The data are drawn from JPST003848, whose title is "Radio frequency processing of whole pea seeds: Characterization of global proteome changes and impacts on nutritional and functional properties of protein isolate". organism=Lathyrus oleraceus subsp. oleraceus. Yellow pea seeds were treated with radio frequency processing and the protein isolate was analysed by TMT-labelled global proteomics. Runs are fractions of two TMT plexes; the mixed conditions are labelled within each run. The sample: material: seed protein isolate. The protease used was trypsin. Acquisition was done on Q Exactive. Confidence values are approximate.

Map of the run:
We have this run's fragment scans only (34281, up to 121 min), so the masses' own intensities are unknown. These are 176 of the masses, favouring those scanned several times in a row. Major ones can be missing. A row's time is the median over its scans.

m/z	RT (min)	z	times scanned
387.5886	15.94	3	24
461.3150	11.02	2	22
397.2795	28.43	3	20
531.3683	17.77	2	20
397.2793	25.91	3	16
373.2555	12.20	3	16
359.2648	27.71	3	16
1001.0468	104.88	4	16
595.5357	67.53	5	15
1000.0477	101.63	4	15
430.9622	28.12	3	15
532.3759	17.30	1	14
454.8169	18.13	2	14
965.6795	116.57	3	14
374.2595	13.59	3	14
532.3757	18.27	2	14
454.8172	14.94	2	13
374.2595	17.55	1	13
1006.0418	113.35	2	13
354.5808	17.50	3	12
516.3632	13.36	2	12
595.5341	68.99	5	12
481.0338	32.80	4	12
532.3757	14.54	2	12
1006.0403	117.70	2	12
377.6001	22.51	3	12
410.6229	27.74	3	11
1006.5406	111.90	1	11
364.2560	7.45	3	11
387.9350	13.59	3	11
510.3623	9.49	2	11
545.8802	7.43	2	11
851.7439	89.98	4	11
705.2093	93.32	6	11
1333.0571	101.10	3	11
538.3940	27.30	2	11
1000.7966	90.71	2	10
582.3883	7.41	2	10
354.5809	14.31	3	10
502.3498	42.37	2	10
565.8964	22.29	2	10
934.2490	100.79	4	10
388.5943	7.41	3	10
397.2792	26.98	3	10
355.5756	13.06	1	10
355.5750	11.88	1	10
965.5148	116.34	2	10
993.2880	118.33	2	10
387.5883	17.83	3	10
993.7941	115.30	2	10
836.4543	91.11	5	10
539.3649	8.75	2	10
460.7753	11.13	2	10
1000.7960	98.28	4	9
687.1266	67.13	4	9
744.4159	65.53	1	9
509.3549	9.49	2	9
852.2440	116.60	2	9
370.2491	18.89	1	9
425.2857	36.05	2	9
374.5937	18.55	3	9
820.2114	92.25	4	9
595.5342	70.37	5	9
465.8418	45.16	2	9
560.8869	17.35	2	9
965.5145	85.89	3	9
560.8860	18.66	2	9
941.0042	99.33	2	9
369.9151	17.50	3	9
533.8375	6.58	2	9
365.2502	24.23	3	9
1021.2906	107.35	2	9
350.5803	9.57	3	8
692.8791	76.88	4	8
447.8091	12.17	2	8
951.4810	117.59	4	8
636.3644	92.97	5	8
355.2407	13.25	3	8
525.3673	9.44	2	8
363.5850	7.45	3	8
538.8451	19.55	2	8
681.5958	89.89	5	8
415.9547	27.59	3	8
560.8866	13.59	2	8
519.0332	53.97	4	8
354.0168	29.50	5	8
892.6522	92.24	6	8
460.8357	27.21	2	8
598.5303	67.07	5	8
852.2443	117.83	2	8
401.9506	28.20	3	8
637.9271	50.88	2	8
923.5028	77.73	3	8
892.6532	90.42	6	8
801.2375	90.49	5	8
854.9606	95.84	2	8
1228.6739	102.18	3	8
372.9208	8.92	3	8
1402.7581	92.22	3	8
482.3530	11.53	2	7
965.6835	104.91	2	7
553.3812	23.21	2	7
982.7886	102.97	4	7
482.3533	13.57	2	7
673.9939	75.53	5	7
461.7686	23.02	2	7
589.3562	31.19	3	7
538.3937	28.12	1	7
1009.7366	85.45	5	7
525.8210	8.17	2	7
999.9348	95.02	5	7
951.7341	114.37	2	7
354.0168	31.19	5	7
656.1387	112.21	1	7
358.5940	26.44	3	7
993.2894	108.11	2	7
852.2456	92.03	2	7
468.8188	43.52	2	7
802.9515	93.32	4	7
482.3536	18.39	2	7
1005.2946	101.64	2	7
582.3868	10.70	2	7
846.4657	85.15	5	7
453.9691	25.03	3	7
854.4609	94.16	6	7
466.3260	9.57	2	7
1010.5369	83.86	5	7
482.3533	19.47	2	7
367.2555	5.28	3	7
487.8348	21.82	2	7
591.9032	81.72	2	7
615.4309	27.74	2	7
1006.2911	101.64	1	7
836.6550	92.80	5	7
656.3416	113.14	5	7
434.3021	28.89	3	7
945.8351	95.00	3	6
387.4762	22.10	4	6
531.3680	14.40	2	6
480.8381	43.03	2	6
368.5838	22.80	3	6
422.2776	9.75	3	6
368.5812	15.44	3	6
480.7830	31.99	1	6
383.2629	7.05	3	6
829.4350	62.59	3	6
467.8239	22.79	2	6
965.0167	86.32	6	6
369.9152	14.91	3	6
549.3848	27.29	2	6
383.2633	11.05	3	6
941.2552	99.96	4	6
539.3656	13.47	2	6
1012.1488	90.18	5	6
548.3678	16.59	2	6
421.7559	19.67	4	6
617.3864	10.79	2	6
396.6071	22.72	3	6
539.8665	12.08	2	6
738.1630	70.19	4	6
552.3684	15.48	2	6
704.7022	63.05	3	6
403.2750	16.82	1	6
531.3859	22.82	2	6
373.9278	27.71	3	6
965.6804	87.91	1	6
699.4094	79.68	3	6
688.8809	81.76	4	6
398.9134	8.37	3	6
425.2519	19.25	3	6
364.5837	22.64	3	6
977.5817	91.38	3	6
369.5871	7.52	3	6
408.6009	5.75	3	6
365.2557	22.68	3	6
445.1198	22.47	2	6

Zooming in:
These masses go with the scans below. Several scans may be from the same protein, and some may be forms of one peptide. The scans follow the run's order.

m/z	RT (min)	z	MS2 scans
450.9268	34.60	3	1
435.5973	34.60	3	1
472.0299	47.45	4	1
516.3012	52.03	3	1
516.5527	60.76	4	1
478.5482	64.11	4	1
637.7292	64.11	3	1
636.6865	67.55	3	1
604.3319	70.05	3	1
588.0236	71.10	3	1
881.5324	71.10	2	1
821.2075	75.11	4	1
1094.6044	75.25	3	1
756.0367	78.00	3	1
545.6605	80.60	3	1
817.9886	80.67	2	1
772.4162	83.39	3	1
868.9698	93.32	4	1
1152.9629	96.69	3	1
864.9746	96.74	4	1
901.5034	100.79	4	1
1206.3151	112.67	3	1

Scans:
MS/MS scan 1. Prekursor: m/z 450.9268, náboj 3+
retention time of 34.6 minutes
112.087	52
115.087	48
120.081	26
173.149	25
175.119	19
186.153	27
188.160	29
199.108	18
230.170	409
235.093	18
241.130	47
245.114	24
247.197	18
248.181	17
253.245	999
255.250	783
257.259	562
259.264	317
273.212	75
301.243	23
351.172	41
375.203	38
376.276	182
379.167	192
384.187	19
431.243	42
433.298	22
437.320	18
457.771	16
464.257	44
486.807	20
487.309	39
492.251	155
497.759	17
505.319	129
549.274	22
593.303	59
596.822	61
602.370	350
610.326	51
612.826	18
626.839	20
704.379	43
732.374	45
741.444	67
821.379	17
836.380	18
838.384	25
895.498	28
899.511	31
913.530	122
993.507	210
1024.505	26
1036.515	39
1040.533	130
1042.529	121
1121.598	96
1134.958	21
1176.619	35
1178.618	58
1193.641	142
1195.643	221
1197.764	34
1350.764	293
Putative IDs:
* [+229.1629]-C[+45.9877]LTRPEK[+229.1629] (0.90)
Peak identities: R-NH3 immonium at 112.087 | tag ion at 230.170 | a1+ at 351.172 | b4++ at 375.203 | y1+ at 376.276 | b1+ at 379.167 | a2+ at 464.257 | y6++ at 486.807 | y2-H2O+ at 487.309 | b2+ at 492.251 | y2+ at 505.319 | b3+ at 593.303 | y3+ at 602.370 | b4-NH3+ at 732.374 | y4-NH3+ at 741.444 | p+ at 1350.764

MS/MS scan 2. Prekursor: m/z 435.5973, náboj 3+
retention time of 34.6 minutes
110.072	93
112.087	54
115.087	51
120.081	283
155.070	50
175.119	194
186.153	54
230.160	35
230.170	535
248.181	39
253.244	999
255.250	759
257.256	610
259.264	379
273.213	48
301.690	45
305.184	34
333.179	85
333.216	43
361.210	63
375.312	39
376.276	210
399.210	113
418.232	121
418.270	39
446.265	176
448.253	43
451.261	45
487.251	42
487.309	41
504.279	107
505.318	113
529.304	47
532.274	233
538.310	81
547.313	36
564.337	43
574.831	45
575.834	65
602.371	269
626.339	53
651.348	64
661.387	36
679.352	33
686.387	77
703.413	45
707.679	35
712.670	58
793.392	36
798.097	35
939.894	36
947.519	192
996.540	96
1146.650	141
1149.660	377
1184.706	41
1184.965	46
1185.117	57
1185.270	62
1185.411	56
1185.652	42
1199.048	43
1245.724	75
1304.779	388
Compared with scan 1, the neutral mass is about 45.99 Da lighter. Shared peaks include that scan's y1+, y2+ and y3+. Moved by the same mass: that scan's b1+ to 333.179, b2+ to 446.265, b3+ to 547.313.
Putative IDs:
* [+229.1629]-CLTRPEK[+229.1629] (0.85)
Peak identities: R-NH3 immonium at 112.087 | tag ion at 230.170 | y3++ at 301.690 | a1+ at 305.184 | b1+ at 333.179 | y1+ at 376.276 | a2+ at 418.270 | b2+ at 446.265 | y2-H2O+ at 487.309 | y2+ at 505.318 | b3-H2O+ at 529.304 | b3+ at 547.313 | y3+ at 602.371 | b4-NH3+ at 686.387 | b4+ at 703.413 | p+ at 1304.779

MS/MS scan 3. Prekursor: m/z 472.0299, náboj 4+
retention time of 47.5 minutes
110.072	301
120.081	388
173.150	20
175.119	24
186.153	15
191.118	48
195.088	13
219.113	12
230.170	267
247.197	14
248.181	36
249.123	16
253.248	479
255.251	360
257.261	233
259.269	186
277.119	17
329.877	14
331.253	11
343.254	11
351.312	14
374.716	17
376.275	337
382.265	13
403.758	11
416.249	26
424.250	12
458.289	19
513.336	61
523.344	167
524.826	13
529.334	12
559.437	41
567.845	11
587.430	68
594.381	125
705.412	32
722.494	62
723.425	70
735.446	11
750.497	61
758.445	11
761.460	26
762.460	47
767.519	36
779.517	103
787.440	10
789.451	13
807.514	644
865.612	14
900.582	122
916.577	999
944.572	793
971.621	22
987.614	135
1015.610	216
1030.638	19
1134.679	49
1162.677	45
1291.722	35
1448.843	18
Putative IDs:
* [+229.1629]-K[+229.1629]YGHAFEAFK[+229.1629] (0.99)
Peak identities: H immonium at 110.072 | F immonium at 120.081 | internal AF-CO at 191.118 | internal GH at 195.088 | internal AF at 219.113 | tag ion at 230.170 | internal FE-CO at 249.123 | internal FE at 277.119 | y1+ at 376.275 | y2+ at 523.344 | a1+ at 559.437 | b1+ at 587.430 | y3+ at 594.381 | y4-H2O+ at 705.412 | a2+ at 722.494 | y4+ at 723.425 | b2+ at 750.497 | a3+ at 779.517 | b3+ at 807.514 | a4+ at 916.577 | b4+ at 944.572 | a5+ at 987.614 | b5+ at 1015.610 | a6+ at 1134.679 | b6+ at 1162.677 | b7+ at 1291.722

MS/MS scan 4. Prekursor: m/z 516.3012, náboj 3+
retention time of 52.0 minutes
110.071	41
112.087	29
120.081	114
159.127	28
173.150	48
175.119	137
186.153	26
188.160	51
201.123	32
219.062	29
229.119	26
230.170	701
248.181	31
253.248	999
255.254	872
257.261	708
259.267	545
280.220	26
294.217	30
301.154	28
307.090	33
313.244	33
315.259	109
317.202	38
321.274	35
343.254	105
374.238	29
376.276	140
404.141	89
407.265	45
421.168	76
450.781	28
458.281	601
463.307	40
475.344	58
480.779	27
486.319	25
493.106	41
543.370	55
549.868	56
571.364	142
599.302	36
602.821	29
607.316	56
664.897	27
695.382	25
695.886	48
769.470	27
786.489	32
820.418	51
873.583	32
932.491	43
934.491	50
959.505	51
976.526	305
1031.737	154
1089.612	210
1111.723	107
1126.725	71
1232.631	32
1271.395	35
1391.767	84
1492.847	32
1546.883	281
Putative IDs:
* [+229.1629]-LDIPTK[+229.1629]PC[+45.9877]R (0.90)
Peak identities: R-NH3 immonium at 112.087 | y1+ at 175.119 | tag ion at 230.170 | y2-NH3+ at 307.090 | a1+ at 315.259 | b1+ at 343.254 | y3-NH3+ at 404.141 | y3+ at 421.168 | b2+ at 458.281 | a3+ at 543.370 | b3+ at 571.364 | y8++ at 602.821 | b5+ at 769.470 | y6-NH3+ at 959.505 | y6+ at 976.526 | y7+ at 1089.612 | b6+ at 1126.725 | p+ at 1546.883

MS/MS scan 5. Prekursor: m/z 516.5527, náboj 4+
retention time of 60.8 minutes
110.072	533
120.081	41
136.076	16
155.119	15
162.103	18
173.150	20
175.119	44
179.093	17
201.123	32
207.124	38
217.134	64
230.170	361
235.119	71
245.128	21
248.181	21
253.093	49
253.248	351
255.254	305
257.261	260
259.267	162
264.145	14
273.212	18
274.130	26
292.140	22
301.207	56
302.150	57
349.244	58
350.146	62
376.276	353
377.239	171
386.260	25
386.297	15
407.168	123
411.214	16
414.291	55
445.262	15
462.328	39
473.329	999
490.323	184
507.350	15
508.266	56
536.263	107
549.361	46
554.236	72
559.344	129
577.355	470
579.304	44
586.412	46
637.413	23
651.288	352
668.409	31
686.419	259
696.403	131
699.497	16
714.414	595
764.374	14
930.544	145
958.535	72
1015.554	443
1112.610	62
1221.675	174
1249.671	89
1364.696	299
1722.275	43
Putative IDs:
* [+229.1629]-FLSHPFGPHDLLPK[+229.1629] (0.99)
Peak identities: H immonium at 110.072 | F immonium at 120.081 | internal LS at 201.123 | internal HP-CO at 207.124 | internal PF-CO at 217.134 | tag ion at 230.170 | internal HP at 235.119 | internal PF at 245.128 | internal HD at 253.093 | internal GPH at 292.140 | internal PFG at 302.150 | a1+ at 349.244 | internal PHD at 350.146 | y1+ at 376.276 | b1+ at 377.239 | internal GPHD at 407.168 | a2+ at 462.328 | y2+ at 473.329 | b2+ at 490.323 | internal PFGPH at 536.263 | a3+ at 549.361 | b3-H2O+ at 559.344 | b3+ at 577.355 | y3+ at 586.412 | internal PFGPHD at 651.288 | a4+ at 686.419 | b4-H2O+ at 696.403 | y4+ at 699.497 | b4+ at 714.414 | a6+ at 930.544 | b6+ at 958.535 | b7+ at 1015.554 | b8+ at 1112.610 | a9+ at 1221.675 | b9+ at 1249.671 | b10+ at 1364.696

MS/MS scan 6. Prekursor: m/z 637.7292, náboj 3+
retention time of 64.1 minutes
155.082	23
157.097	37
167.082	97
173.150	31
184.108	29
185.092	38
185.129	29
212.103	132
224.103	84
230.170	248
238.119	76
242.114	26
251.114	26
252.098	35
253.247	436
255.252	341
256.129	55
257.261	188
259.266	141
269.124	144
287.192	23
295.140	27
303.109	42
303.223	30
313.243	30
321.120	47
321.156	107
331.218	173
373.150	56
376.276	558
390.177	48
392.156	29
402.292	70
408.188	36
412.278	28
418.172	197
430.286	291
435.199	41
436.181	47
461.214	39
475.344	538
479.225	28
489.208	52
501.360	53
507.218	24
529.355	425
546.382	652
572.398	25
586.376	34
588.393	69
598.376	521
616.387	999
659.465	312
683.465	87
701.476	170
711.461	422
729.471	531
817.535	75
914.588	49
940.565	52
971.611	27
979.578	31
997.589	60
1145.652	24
Putative IDs:
* [+229.1629]-TVVSIPNGPSALAVK[+229.1629] (0.99)
Peak identities: internal GP at 155.082 | internal PS-CO at 157.097 | internal PS-H2O at 167.082 | internal PN-CO at 184.108 | internal PS at 185.092 | internal AL at 185.129 | internal PN at 212.103 | internal GPS-H2O at 224.103 | tag ion at 230.170 | internal PSA-H2O at 238.119 | internal GPS at 242.114 | internal PSA at 256.129 | internal PNG at 269.124 | a1+ at 303.223 | b1+ at 331.218 | y1+ at 376.276 | a2+ at 402.292 | b2-H2O+ at 412.278 | b2+ at 430.286 | y2+ at 475.344 | a3+ at 501.360 | b3+ at 529.355 | y3+ at 546.382 | a4+ at 588.393 | b4-H2O+ at 598.376 | b4+ at 616.387 | y4+ at 659.465 | a5+ at 701.476 | b5-H2O+ at 711.461 | b5+ at 729.471 | y6+ at 817.535 | y7+ at 914.588 | b7+ at 940.565 | y8+ at 971.611 | b8-H2O+ at 979.578 | b8+ at 997.589

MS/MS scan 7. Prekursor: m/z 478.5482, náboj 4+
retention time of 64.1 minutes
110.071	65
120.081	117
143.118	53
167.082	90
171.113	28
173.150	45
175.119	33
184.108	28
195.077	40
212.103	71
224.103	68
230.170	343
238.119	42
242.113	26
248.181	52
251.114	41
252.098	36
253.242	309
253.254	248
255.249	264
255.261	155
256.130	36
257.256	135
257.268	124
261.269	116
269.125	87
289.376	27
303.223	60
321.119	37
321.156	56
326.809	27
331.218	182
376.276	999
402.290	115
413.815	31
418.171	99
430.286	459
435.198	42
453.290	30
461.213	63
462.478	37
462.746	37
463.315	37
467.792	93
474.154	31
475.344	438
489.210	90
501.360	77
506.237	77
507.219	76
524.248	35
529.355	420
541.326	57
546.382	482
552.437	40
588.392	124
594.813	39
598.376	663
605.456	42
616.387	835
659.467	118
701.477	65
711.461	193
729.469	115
The same neutral mass as scan 6, at another charge and at about the same time. Shared peaks include scan 6's b2+, b3+, b4+, b5+, y1+, y2+, y3+ and y4+.
Putative IDs:
* [+229.1629]-TVVSIPNGPSALAVK[+229.1629] (0.99)
Peak identities: internal AV-CO at 143.118 | internal AV at 171.113 | internal PN-CO at 184.108 | internal PN at 212.103 | internal GPS-H2O at 224.103 | tag ion at 230.170 | internal PSA-H2O at 238.119 | internal GPS at 242.113 | internal PSA at 256.130 | internal PNG at 269.125 | a1+ at 303.223 | b1+ at 331.218 | y1+ at 376.276 | a2+ at 402.290 | b2+ at 430.286 | y2+ at 475.344 | a3+ at 501.360 | internal PNGPSA at 524.248 | b3+ at 529.355 | y3+ at 546.382 | a4+ at 588.392 | b4-H2O+ at 598.376 | b4+ at 616.387 | y4+ at 659.467 | a5+ at 701.477 | b5-H2O+ at 711.461 | b5+ at 729.469

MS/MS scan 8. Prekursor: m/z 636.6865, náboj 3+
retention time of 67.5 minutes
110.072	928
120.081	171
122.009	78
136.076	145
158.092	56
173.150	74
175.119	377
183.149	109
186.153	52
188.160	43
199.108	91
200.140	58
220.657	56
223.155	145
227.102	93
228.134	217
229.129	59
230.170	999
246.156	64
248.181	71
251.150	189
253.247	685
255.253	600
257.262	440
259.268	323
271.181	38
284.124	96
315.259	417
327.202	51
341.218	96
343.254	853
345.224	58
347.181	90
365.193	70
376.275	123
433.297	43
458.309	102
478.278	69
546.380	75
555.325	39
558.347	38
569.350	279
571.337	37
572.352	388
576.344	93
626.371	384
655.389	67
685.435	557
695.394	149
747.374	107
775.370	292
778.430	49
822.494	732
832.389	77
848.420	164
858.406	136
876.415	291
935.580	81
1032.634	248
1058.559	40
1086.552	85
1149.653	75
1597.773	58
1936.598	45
Putative IDs:
* [+229.1629]-IPEGC[+45.9877]TPIHLNLVAR (0.90)
Peak identities: H immonium at 110.072 | y1-NH3+ at 158.092 | y1+ at 175.119 | internal TP at 199.108 | internal LN-CO at 200.140 | internal IH-CO at 223.155 | internal PE at 227.102 | internal LN at 228.134 | y2-NH3+ at 229.129 | tag ion at 230.170 | y2+ at 246.156 | internal IH at 251.150 | internal PEG at 284.124 | a1+ at 315.259 | internal NLV at 327.202 | internal LNL at 341.218 | b1+ at 343.254 | y3+ at 345.224 | internal HLN at 365.193 | y4+ at 458.309 | internal IHLN at 478.278 | y5-NH3+ at 555.325 | b3+ at 569.350 | y5+ at 572.352 | b4+ at 626.371 | y6+ at 685.435 | a5+ at 747.374 | b5+ at 775.370 | y7+ at 822.494 | a6+ at 848.420 | b6-H2O+ at 858.406 | b6+ at 876.415 | y8+ at 935.580 | y9+ at 1032.634 | a8+ at 1058.559 | b8+ at 1086.552

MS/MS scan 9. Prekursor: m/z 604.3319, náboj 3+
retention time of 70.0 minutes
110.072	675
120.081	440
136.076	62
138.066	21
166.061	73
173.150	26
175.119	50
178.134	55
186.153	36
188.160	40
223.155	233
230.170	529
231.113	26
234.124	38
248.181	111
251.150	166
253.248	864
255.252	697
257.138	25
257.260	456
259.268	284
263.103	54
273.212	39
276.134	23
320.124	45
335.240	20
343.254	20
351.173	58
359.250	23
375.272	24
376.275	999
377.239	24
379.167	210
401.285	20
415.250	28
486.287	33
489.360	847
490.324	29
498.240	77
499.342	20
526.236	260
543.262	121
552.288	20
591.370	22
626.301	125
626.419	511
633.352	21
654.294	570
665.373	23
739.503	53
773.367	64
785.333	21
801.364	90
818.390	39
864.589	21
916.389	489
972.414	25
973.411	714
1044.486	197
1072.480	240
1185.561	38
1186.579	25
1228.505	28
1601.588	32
Putative IDs:
* [+229.1629]-C[+45.9877]FQFDGVIHIK[+229.1629] (0.90)
Peak identities: H immonium at 110.072 | F immonium at 120.081 | internal IH-CO at 223.155 | tag ion at 230.170 | internal IH at 251.150 | internal FD at 263.103 | internal FQ at 276.134 | internal FDG at 320.124 | a1+ at 351.173 | y1-NH3+ at 359.250 | y1+ at 376.275 | b1+ at 379.167 | y2+ at 489.360 | a2+ at 498.240 | b2+ at 526.236 | a3+ at 626.301 | y3+ at 626.419 | b3+ at 654.294 | y4+ at 739.503 | a4+ at 773.367 | b4+ at 801.364 | b5+ at 916.389 | b6+ at 973.411 | a7+ at 1044.486 | b7+ at 1072.480 | b8+ at 1185.561

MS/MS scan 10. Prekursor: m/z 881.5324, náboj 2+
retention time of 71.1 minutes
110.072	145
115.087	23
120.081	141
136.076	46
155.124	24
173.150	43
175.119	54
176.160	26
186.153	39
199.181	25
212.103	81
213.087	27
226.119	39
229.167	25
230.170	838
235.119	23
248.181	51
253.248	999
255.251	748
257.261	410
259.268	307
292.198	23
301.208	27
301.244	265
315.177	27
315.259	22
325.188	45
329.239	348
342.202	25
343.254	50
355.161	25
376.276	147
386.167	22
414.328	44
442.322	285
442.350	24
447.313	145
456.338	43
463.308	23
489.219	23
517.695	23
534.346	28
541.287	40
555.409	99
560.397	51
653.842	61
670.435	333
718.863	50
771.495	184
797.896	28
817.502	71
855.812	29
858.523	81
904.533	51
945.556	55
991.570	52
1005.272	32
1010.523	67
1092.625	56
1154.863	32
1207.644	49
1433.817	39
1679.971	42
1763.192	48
Putative IDs:
* [+229.1629]-VLIDFSSPNIAK[+229.1629] (0.99)
Peak identities: F immonium at 120.081 | tag ion at 230.170 | a1+ at 301.244 | internal PNI at 325.188 | b1+ at 329.239 | internal LID at 342.202 | y1+ at 376.276 | internal SSPN at 386.167 | a2+ at 414.328 | b2+ at 442.322 | y2+ at 447.313 | b3+ at 555.409 | y3+ at 560.397 | b4+ at 670.435 | y5+ at 771.495 | b5+ at 817.502 | y6+ at 858.523 | b6+ at 904.533 | y7+ at 945.556 | b7+ at 991.570 | y8+ at 1092.625 | y9+ at 1207.644 | y11+ at 1433.817

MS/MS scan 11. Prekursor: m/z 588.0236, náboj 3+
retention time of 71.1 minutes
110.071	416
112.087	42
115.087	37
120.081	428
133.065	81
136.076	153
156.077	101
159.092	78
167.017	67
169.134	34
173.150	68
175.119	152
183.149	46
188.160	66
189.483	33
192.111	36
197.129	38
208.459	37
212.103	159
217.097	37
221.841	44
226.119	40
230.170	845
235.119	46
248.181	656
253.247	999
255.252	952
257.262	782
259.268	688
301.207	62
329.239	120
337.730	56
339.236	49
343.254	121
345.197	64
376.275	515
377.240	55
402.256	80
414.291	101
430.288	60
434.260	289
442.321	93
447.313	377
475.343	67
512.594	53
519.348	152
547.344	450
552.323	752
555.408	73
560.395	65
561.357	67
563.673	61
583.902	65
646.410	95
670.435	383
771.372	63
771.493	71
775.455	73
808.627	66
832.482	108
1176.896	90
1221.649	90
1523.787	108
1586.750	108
Same neutral mass as scan 10, at another charge and at about the same time. Recurring here: scan 10's b1+, b2+, b3+, b4+, y1+, y2+, y3+ and y5+.
Putative IDs:
* [+229.1629]-VLIDFSSPNIAK[+229.1629] (0.99)
Peak identities: F immonium at 120.081 | tag ion at 230.170 | b1+ at 329.239 | y1+ at 376.275 | y2-NH3+ at 430.288 | b2+ at 442.321 | y2+ at 447.313 | b3+ at 555.408 | y3+ at 560.395 | b4+ at 670.435 | y5+ at 771.493

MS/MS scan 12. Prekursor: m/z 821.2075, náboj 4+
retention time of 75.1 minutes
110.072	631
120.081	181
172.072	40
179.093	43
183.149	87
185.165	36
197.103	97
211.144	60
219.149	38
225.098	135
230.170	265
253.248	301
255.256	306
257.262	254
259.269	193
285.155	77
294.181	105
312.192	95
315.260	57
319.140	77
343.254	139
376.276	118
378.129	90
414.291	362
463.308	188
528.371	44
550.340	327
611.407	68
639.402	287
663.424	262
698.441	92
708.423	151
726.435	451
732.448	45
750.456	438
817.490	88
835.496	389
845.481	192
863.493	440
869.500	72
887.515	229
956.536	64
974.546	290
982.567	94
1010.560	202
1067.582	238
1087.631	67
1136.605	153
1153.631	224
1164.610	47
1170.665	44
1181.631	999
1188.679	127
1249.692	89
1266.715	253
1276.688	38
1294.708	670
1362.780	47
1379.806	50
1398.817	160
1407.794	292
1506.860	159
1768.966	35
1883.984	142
Putative IDs:
* [+229.1629]-LAPQSHFGNIIVFDDPITLSHSLSSK[+229.1629] (0.99)
Peak identities: H immonium at 110.072 | F immonium at 120.081 | internal GN at 172.072 | internal PI-CO at 183.149 | internal SH-CO at 197.103 | internal PI at 211.144 | internal SH at 225.098 | tag ion at 230.170 | internal GNI at 285.155 | internal PIT-H2O at 294.181 | internal PIT at 312.192 | a1+ at 315.260 | internal FGN at 319.140 | b1+ at 343.254 | y1+ at 376.276 | internal FDD at 378.129 | b2+ at 414.291 | y2+ at 463.308 | y3+ at 550.340 | a4+ at 611.407 | b4+ at 639.402 | y4+ at 663.424 | a5+ at 698.441 | b5-H2O+ at 708.423 | b5+ at 726.435 | y5-H2O+ at 732.448 | y5+ at 750.456 | a6+ at 835.496 | b6-H2O+ at 845.481 | b6+ at 863.493 | y6-H2O+ at 869.500 | y6+ at 887.515 | y7-H2O+ at 956.536 | y7+ at 974.546 | a7+ at 982.567 | b7+ at 1010.560 | b8+ at 1067.582 | y8+ at 1087.631 | a9+ at 1153.631 | b9-NH3+ at 1164.610 | y9-H2O+ at 1170.665 | b9+ at 1181.631 | y9+ at 1188.679 | a10+ at 1266.715 | b10+ at 1294.708 | a11+ at 1379.806 | y11+ at 1398.817 | b11+ at 1407.794 | b12+ at 1506.860 | b14+ at 1768.966 | b15+ at 1883.984

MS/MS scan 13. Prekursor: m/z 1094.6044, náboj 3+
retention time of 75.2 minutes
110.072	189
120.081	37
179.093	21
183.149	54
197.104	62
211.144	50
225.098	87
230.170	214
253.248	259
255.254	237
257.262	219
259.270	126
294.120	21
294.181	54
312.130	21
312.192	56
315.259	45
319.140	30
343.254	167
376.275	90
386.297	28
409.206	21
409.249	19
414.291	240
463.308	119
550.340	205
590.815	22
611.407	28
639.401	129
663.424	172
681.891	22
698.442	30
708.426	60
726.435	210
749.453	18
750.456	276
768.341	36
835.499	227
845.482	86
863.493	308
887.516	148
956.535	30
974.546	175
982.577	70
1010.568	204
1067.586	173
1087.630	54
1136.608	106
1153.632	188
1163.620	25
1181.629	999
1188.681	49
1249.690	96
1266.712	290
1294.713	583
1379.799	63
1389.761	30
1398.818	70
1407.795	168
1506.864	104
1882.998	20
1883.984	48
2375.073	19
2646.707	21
Same neutral mass as scan 12, at another charge and at about the same time. Recurring here: that scan's y3+, y4+, y5+, y6+, y7+, y8+, y9+ and y11+.
Putative IDs:
* [+229.1629]-LAPQSHFGNIIVFDDPITLSHSLSSK[+229.1629] (0.99)
Peak identities: H immonium at 110.072 | F immonium at 120.081 | internal PI-CO at 183.149 | internal SH-CO at 197.104 | internal PI at 211.144 | internal SH at 225.098 | tag ion at 230.170 | internal SHS-H2O at 294.120 | internal PIT-H2O at 294.181 | internal SHS at 312.130 | internal PIT at 312.192 | a1+ at 315.259 | internal FGN at 319.140 | b1+ at 343.254 | y1+ at 376.275 | a2+ at 386.297 | b2+ at 414.291 | y2+ at 463.308 | y3+ at 550.340 | a4+ at 611.407 | b4+ at 639.401 | y4+ at 663.424 | a5+ at 698.442 | b5-H2O+ at 708.426 | b5+ at 726.435 | y5+ at 750.456 | a6+ at 835.499 | b6-H2O+ at 845.482 | b6+ at 863.493 | y6+ at 887.516 | y7-H2O+ at 956.535 | y7+ at 974.546 | b7+ at 1010.568 | b8+ at 1067.586 | y8+ at 1087.630 | a9+ at 1153.632 | b9-H2O+ at 1163.620 | b9+ at 1181.629 | y9+ at 1188.681 | a10+ at 1266.712 | b10+ at 1294.713 | a11+ at 1379.799 | y11+ at 1398.818 | b11+ at 1407.795 | b12+ at 1506.864 | b15+ at 1883.984

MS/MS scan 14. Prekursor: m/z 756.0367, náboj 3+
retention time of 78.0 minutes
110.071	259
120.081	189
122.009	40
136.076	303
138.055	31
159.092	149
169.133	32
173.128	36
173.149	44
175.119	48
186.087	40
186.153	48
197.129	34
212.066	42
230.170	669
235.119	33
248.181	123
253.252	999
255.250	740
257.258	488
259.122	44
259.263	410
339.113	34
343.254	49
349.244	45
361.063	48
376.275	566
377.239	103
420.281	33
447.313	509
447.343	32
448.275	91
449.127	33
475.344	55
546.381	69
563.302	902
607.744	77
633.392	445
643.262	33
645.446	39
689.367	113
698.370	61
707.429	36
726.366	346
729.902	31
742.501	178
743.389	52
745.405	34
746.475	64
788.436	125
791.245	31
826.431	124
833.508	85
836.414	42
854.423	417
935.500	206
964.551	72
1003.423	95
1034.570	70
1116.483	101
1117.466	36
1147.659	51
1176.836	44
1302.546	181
Putative IDs:
* [+229.1629]-FADYQC[+45.9877]NNAMSLWAK[+229.1629] (0.90)
Peak identities: F immonium at 120.081 | Y immonium at 136.076 | W immonium at 159.092 | internal NA at 186.087 | tag ion at 230.170 | a1+ at 349.244 | y1+ at 376.275 | b1+ at 377.239 | a2+ at 420.281 | y2+ at 447.313 | b2+ at 448.275 | internal C[+45.9877]NNA at 449.127 | b3+ at 563.302 | y3+ at 633.392 | a4+ at 698.370 | b4+ at 726.366 | y4+ at 746.475 | a5+ at 826.431 | y5+ at 833.508 | b5-H2O+ at 836.414 | b5+ at 854.423 | y6+ at 964.551 | b6+ at 1003.423 | b7+ at 1117.466 | b9+ at 1302.546

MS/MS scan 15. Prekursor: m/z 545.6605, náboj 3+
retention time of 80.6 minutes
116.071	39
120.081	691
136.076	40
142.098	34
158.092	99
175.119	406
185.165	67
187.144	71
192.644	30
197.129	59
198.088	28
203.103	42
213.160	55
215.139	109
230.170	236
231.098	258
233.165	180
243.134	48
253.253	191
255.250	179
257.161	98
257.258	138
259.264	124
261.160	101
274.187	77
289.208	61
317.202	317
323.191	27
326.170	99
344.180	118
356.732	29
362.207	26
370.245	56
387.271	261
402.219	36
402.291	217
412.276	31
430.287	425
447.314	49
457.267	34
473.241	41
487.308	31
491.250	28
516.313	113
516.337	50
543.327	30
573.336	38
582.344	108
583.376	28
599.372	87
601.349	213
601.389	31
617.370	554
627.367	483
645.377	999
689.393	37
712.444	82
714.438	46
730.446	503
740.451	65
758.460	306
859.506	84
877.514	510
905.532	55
Putative IDs:
* [+229.1629]-SINTLFLTELVR (0.99)
Peak identities: F immonium at 120.081 | y1-NH3+ at 158.092 | y1+ at 175.119 | internal LV-CO at 185.165 | internal TL-CO at 187.144 | internal TL-H2O at 197.129 | internal TE-CO at 203.103 | internal LV at 213.160 | internal TL at 215.139 | tag ion at 230.170 | internal TE at 231.098 | internal LF-CO at 233.165 | internal EL at 243.134 | y2-NH3+ at 257.161 | internal LF at 261.160 | y2+ at 274.187 | a1+ at 289.208 | b1+ at 317.202 | internal LTE-H2O at 326.170 | internal LTE at 344.180 | internal TLF at 362.207 | y3-NH3+ at 370.245 | y3+ at 387.271 | a2+ at 402.291 | b2-H2O+ at 412.276 | b2+ at 430.287 | internal LTEL at 457.267 | internal FLTE at 491.250 | y4+ at 516.313 | a3+ at 516.337 | b4-H2O+ at 627.367 | b4+ at 645.377 | y6+ at 730.446 | b5-H2O+ at 740.451 | b5+ at 758.460 | y7-H2O+ at 859.506 | y7+ at 877.514 | b6+ at 905.532

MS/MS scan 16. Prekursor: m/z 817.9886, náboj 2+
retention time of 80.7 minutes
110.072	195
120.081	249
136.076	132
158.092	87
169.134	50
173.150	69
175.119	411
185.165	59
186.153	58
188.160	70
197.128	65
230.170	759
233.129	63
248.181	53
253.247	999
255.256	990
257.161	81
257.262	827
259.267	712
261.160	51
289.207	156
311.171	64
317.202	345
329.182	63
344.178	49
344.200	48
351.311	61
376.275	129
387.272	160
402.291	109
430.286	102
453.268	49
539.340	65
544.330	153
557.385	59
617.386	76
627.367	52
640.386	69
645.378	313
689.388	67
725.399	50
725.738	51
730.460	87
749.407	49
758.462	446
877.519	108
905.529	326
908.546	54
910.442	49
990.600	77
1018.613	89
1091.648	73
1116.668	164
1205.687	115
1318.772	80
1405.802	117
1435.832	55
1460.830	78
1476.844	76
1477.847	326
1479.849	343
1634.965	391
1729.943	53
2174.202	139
The same neutral mass as scan 15, at another charge and at about the same time. The peaks in common include that scan's b1+, b2+, b4+, b5+, b6+, y1+, y3+ and y7+.
Putative IDs:
* [+229.1629]-SINTLFLTELVR (0.99)
Peak identities: F immonium at 120.081 | y1-NH3+ at 158.092 | y1+ at 175.119 | tag ion at 230.170 | y2-NH3+ at 257.161 | a1+ at 289.207 | internal INT-H2O at 311.171 | b1+ at 317.202 | internal INT at 329.182 | y3+ at 387.272 | a2+ at 402.291 | b2+ at 430.286 | b3+ at 544.330 | a4+ at 617.386 | b4-H2O+ at 627.367 | b4+ at 645.378 | b5+ at 758.462 | y7+ at 877.519 | b6+ at 905.529 | y8+ at 990.600 | b7+ at 1018.613 | y9+ at 1091.648 | y10+ at 1205.687 | y11+ at 1318.772 | p+ at 1634.965

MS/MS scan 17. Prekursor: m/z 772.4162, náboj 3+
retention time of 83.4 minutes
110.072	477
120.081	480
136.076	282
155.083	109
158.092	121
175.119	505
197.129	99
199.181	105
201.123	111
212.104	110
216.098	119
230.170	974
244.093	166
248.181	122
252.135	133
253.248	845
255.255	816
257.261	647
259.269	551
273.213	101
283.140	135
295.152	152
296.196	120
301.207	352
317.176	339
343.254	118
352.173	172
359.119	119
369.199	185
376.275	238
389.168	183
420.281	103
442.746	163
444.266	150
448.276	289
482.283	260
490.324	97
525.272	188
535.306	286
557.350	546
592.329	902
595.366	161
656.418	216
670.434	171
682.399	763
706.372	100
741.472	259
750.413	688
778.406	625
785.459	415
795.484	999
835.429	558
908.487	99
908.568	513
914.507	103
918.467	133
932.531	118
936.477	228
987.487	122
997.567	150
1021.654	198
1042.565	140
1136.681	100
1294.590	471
Putative IDs:
* [+229.1629]-AFSGWGTNEDLIISILGHR (0.99)
Peak identities: H immonium at 110.072 | F immonium at 120.081 | y1-NH3+ at 158.092 | y1+ at 175.119 | internal IS at 201.123 | internal TN at 216.098 | tag ion at 230.170 | internal NE at 244.093 | a1+ at 273.213 | y2-NH3+ at 295.152 | b1+ at 301.207 | y3-NH3+ at 352.173 | internal NED at 359.119 | y3+ at 369.199 | a2+ at 420.281 | b2+ at 448.276 | y4+ at 482.283 | b3+ at 535.306 | b4+ at 592.329 | y5+ at 595.366 | y6+ at 682.399 | a5+ at 750.413 | b5+ at 778.406 | y7+ at 795.484 | b6+ at 835.429 | a7+ at 908.487 | y8+ at 908.568 | b7-H2O+ at 918.467 | b7+ at 936.477 | y9+ at 1021.654 | y10+ at 1136.681 | b10+ at 1294.590

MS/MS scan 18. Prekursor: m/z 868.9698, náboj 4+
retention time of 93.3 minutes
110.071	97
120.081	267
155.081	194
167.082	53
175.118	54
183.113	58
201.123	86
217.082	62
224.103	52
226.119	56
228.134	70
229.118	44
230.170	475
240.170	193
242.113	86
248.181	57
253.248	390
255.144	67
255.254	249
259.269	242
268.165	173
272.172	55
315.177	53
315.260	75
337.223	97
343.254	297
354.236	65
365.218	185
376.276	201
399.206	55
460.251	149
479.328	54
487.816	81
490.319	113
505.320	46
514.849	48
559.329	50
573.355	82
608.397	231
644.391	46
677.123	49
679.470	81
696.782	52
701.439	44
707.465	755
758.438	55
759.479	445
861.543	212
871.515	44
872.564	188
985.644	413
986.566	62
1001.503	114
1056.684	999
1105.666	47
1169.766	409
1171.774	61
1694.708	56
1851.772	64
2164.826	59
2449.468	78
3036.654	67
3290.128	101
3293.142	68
Putative IDs:
* [+229.1629]-IPPAVPGIMFLSGGQSEVEATLNLNAM[+15.9949]NK[+229.1629] (0.85)
Peak identities: F immonium at 120.081 | tag ion at 230.170 | internal PAV at 268.165 | a1+ at 315.260 | b1+ at 343.254 | internal PPAV at 365.218 | y1+ at 376.276 | internal PGIM at 399.206 | y2+ at 490.319 | y3-CH4SO+ at 573.355 | b4+ at 608.397 | y4-CH4SO+ at 644.391 | a5+ at 679.470 | b5+ at 707.465 | y5-CH4SO+ at 758.438 | b7+ at 861.543 | y6-CH4SO+ at 871.515 | b9+ at 1105.666

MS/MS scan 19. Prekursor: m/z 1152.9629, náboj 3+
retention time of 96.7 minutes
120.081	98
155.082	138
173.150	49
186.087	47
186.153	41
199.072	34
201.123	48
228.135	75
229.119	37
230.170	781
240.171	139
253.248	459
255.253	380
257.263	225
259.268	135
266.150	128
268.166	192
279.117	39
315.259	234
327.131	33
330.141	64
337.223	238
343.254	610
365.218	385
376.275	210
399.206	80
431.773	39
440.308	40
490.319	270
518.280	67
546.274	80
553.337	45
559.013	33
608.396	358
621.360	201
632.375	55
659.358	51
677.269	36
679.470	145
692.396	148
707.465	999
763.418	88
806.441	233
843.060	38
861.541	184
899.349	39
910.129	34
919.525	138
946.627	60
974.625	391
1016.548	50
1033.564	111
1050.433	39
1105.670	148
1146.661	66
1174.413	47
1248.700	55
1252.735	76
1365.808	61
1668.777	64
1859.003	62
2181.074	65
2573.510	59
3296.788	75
Against scan 18, the neutral mass is about 15.98 Da lighter. Recurring here: that scan's b1+, b4+, b5+, b7+, b9+, y1+ and y2+.
Putative IDs:
* [+229.1629]-IPPAVPGIMFLSGGQSEVEATLNLNAMNK[+229.1629] (0.99)
Peak identities: F immonium at 120.081 | internal PG at 155.082 | internal GQ at 186.087 | internal LS at 201.123 | internal LN at 228.135 | internal EV at 229.119 | tag ion at 230.170 | internal PPA at 266.150 | internal PAV at 268.166 | internal MF at 279.117 | a1+ at 315.259 | internal SGGQ at 330.141 | b1+ at 343.254 | internal PPAV at 365.218 | y1+ at 376.275 | internal PGIM at 399.206 | b2+ at 440.308 | y2+ at 490.319 | internal PGIMF at 546.274 | b4+ at 608.396 | y3+ at 621.360 | internal PGIMFL at 659.358 | a5+ at 679.470 | y4+ at 692.396 | b5+ at 707.465 | y5+ at 806.441 | b7+ at 861.541 | y6+ at 919.525 | a8+ at 946.627 | b8+ at 974.625 | y7-NH3+ at 1016.548 | y7+ at 1033.564 | b9+ at 1105.670 | y8+ at 1146.661 | b10+ at 1252.735 | b11+ at 1365.808

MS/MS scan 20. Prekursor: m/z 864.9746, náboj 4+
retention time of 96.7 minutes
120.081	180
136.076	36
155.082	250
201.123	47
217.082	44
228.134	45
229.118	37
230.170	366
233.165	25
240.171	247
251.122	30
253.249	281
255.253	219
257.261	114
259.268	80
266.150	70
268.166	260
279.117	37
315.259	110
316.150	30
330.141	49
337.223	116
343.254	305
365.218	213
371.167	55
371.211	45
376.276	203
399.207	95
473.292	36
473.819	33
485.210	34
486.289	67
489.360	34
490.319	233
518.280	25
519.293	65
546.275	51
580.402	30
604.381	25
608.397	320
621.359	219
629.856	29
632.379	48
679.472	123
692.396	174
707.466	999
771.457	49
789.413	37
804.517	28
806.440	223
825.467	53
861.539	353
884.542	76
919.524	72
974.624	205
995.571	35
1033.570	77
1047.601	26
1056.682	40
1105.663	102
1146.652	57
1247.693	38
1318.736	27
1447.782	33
The same neutral mass as scan 19, at another charge and at about the same time. Shared peaks include that scan's y1+, y2+, y3+, y4+, y5+, y6+, y7+ and y8+.
Putative IDs:
* [+229.1629]-IPPAVPGIMFLSGGQSEVEATLNLNAMNK[+229.1629] (0.99)
Peak identities: F immonium at 120.081 | internal PG at 155.082 | internal LS at 201.123 | internal SE at 217.082 | internal LN at 228.134 | internal EV at 229.118 | tag ion at 230.170 | internal MF-CO at 251.122 | internal PPA at 266.150 | internal PAV at 268.166 | internal MF at 279.117 | a1+ at 315.259 | internal SEV at 316.150 | internal SGGQ at 330.141 | b1+ at 343.254 | internal PPAV at 365.218 | y1+ at 376.276 | internal PGIM at 399.207 | y2-NH3+ at 473.292 | y2+ at 490.319 | internal PPAVPG at 519.293 | internal PGIMF at 546.275 | a4+ at 580.402 | b4+ at 608.397 | y3+ at 621.359 | a5+ at 679.472 | y4+ at 692.396 | b5+ at 707.466 | y5-NH3+ at 789.413 | b6+ at 804.517 | y5+ at 806.440 | b7+ at 861.539 | y6+ at 919.524 | b8+ at 974.624 | y7+ at 1033.570 | b9+ at 1105.663 | y8+ at 1146.652 | y9+ at 1247.693 | y10+ at 1318.736 | y11+ at 1447.782

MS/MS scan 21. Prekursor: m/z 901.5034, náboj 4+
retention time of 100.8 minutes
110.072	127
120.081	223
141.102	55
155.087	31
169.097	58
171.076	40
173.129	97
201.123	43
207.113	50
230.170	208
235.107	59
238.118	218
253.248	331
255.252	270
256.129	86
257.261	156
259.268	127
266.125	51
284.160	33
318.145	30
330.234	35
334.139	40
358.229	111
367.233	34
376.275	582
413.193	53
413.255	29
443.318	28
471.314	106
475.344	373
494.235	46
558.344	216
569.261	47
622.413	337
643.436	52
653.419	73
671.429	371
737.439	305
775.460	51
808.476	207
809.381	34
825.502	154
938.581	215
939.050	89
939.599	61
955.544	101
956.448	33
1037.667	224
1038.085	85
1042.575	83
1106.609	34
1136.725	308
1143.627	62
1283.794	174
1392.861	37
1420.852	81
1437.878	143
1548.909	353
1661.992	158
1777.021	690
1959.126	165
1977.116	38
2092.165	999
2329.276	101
Putative IDs:
* [+229.1629]-QISLPGLVVFHQLDVTDPASITSFADFVK[+229.1629] (0.99)
Peak identities: H immonium at 110.072 | F immonium at 120.081 | internal PA-CO at 141.102 | internal PA at 169.097 | internal IS-CO at 173.129 | internal IS at 201.123 | internal SF-CO at 207.113 | tag ion at 230.170 | internal SF at 235.107 | internal PAS-H2O at 238.118 | internal PAS at 256.129 | internal HQ at 266.125 | a1+ at 330.234 | internal FAD at 334.139 | b1+ at 358.229 | internal PGLV at 367.233 | y1+ at 376.275 | internal FHQ at 413.193 | a2+ at 443.318 | b2+ at 471.314 | y2+ at 475.344 | internal HQLD at 494.235 | b3+ at 558.344 | y3+ at 622.413 | a4+ at 643.436 | b4-H2O+ at 653.419 | b4+ at 671.429 | y4+ at 737.439 | y5+ at 808.476 | b6+ at 825.502 | b7+ at 938.581 | y6+ at 955.544 | y7+ at 1042.575 | b9+ at 1136.725 | y8+ at 1143.627 | b10+ at 1283.794 | a11+ at 1392.861 | b11+ at 1420.852 | b12+ at 1548.909 | b13+ at 1661.992 | b14+ at 1777.021 | b16-H2O+ at 1959.126 | b17+ at 2092.165 | b20-H2O+ at 2329.276

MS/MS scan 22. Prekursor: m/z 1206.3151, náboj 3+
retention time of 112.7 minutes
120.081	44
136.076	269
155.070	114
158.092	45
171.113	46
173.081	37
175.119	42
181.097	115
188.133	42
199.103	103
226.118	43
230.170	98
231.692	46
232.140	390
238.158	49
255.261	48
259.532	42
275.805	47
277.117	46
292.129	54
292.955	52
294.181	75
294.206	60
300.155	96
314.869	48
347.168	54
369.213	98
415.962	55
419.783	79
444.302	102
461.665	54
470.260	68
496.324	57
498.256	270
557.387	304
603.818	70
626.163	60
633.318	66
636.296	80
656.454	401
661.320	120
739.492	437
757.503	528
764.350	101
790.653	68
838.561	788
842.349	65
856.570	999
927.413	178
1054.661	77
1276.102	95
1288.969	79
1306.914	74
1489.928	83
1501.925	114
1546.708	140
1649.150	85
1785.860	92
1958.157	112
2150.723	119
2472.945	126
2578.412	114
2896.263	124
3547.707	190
Putative IDs:
* [+229.1629]-TLLVTVPTLGEYISGAILFEETLYQSTTDGR (0.90)
Peak identities: F immonium at 120.081 | Y immonium at 136.076 | y1-NH3+ at 158.092 | internal LG at 171.113 | y1+ at 175.119 | tag ion at 230.170 | y2+ at 232.140 | internal FE at 277.117 | internal YQ at 292.129 | internal LGE at 300.155 | y3+ at 347.168 | internal PTLG at 369.213 | b2+ at 444.302 | internal PTLGE at 498.256 | b3+ at 557.387 | y6+ at 636.296 | b4+ at 656.454 | internal PTLGEY at 661.320 | b5-H2O+ at 739.492 | b5+ at 757.503 | y7+ at 764.350 | b6-H2O+ at 838.561 | b6+ at 856.570 | y8+ at 927.413 | b8+ at 1054.661 | y13+ at 1546.708 | b17+ at 1958.157

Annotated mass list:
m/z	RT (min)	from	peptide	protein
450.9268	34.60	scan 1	[+229.1629]-C[+45.9877]LTRPEK[+229.1629]	Annexin (A0A9D4YC37)
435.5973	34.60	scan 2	[+229.1629]-CLTRPEK[+229.1629]	Annexin (A0A9D4YC37)
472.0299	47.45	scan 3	[+229.1629]-K[+229.1629]YGHAFEAFK[+229.1629]	Multiple inositol polyphosphate phosphatase 1 (A0A9D4WTP7)
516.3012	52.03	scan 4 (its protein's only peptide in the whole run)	[+229.1629]-LDIPTK[+229.1629]PC[+45.9877]R	Peptidyl-prolyl cis-trans isomerase (A0A9D5AUD9) (rests on one peptide)
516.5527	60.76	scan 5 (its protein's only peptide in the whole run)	[+229.1629]-FLSHPFGPHDLLPK[+229.1629]	cytidine deaminase (A0A9D5BEP1) (rests on one peptide)
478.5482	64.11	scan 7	[+229.1629]-TVVSIPNGPSALAVK[+229.1629]	Fructose-bisphosphate aldolase 1, chloroplastic (Q01516)
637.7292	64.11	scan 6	[+229.1629]-TVVSIPNGPSALAVK[+229.1629]	Fructose-bisphosphate aldolase 1, chloroplastic (Q01516)
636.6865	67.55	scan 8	[+229.1629]-IPEGC[+45.9877]TPIHLNLVAR	Multiple inositol polyphosphate phosphatase 1 (A0A9D4WTP7)
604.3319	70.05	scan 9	[+229.1629]-C[+45.9877]FQFDGVIHIK[+229.1629]	a variant or close relative of Multiple inositol polyphosphate phosphatase 1 (A0A9D4WTP7)
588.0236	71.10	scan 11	[+229.1629]-VLIDFSSPNIAK[+229.1629]	arginine--tRNA ligase (A0A9D5AWN3)
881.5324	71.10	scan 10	[+229.1629]-VLIDFSSPNIAK[+229.1629]	arginine--tRNA ligase (A0A9D5AWN3)
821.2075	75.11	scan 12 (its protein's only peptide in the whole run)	[+229.1629]-LAPQSHFGNIIVFDDPITLSHSLSSK[+229.1629]	PI206 (rests on one peptide)
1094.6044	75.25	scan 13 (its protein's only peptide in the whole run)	[+229.1629]-LAPQSHFGNIIVFDDPITLSHSLSSK[+229.1629]	PI206 (rests on one peptide)
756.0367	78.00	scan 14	[+229.1629]-FADYQC[+45.9877]NNAMSLWAK[+229.1629]	arginine--tRNA ligase (A0A9D5AWN3)
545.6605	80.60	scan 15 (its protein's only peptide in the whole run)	[+229.1629]-SINTLFLTELVR	4Fe-4S ferredoxin-type domain-containing protein (A0A9D5AST5) (rests on one peptide)
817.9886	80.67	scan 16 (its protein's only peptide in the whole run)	[+229.1629]-SINTLFLTELVR	4Fe-4S ferredoxin-type domain-containing protein (A0A9D5AST5) (rests on one peptide)
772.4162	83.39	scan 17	[+229.1629]-AFSGWGTNEDLIISILGHR	Annexin (A0A9D4YC37)
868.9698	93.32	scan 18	[+229.1629]-IPPAVPGIMFLSGGQSEVEATLNLNAM[+15.9949]NK[+229.1629]	Fructose-bisphosphate aldolase 1, chloroplastic (Q01516)
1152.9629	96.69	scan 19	[+229.1629]-IPPAVPGIMFLSGGQSEVEATLNLNAMNK[+229.1629]	Fructose-bisphosphate aldolase 1, chloroplastic (Q01516)
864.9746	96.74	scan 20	[+229.1629]-IPPAVPGIMFLSGGQSEVEATLNLNAMNK[+229.1629]	Fructose-bisphosphate aldolase 1, chloroplastic (Q01516)
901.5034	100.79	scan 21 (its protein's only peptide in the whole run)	[+229.1629]-QISLPGLVVFHQLDVTDPASITSFADFVK[+229.1629]	Short-chain dehydrogenase/reductase (A0A9D4XKH2) (rests on one peptide)
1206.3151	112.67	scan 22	[+229.1629]-TLLVTVPTLGEYISGAILFEETLYQSTTDGR	Fructose-bisphosphate aldolase 1, chloroplastic (Q01516)

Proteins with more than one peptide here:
- Scans 1, 2 and 17: 2 peptides of Annexin (KIW84_022274, A0A9D4YC37). These scans cover residues 23-41 and 238-244 of its 316 residues.
- Scans 3, 8 and 9: 3 peptides of Multiple inositol polyphosphate phosphatase 1 (KIW84_053807, A0A9D4WTP7) or of its close relatives.
- Scans 6, 7, 18, 19, 20 and 22: 3 peptides of Fructose-bisphosphate aldolase 1, chloroplastic (Q01516). These scans cover residues 58-88, 146-160 and 256-284 of its 356 residues.
- Scans 10, 11 and 14: 2 peptides of arginine--tRNA ligase (KIW84_030766, A0A9D5AWN3). These scans cover residues 48-62 and 134-145 of its 595 residues.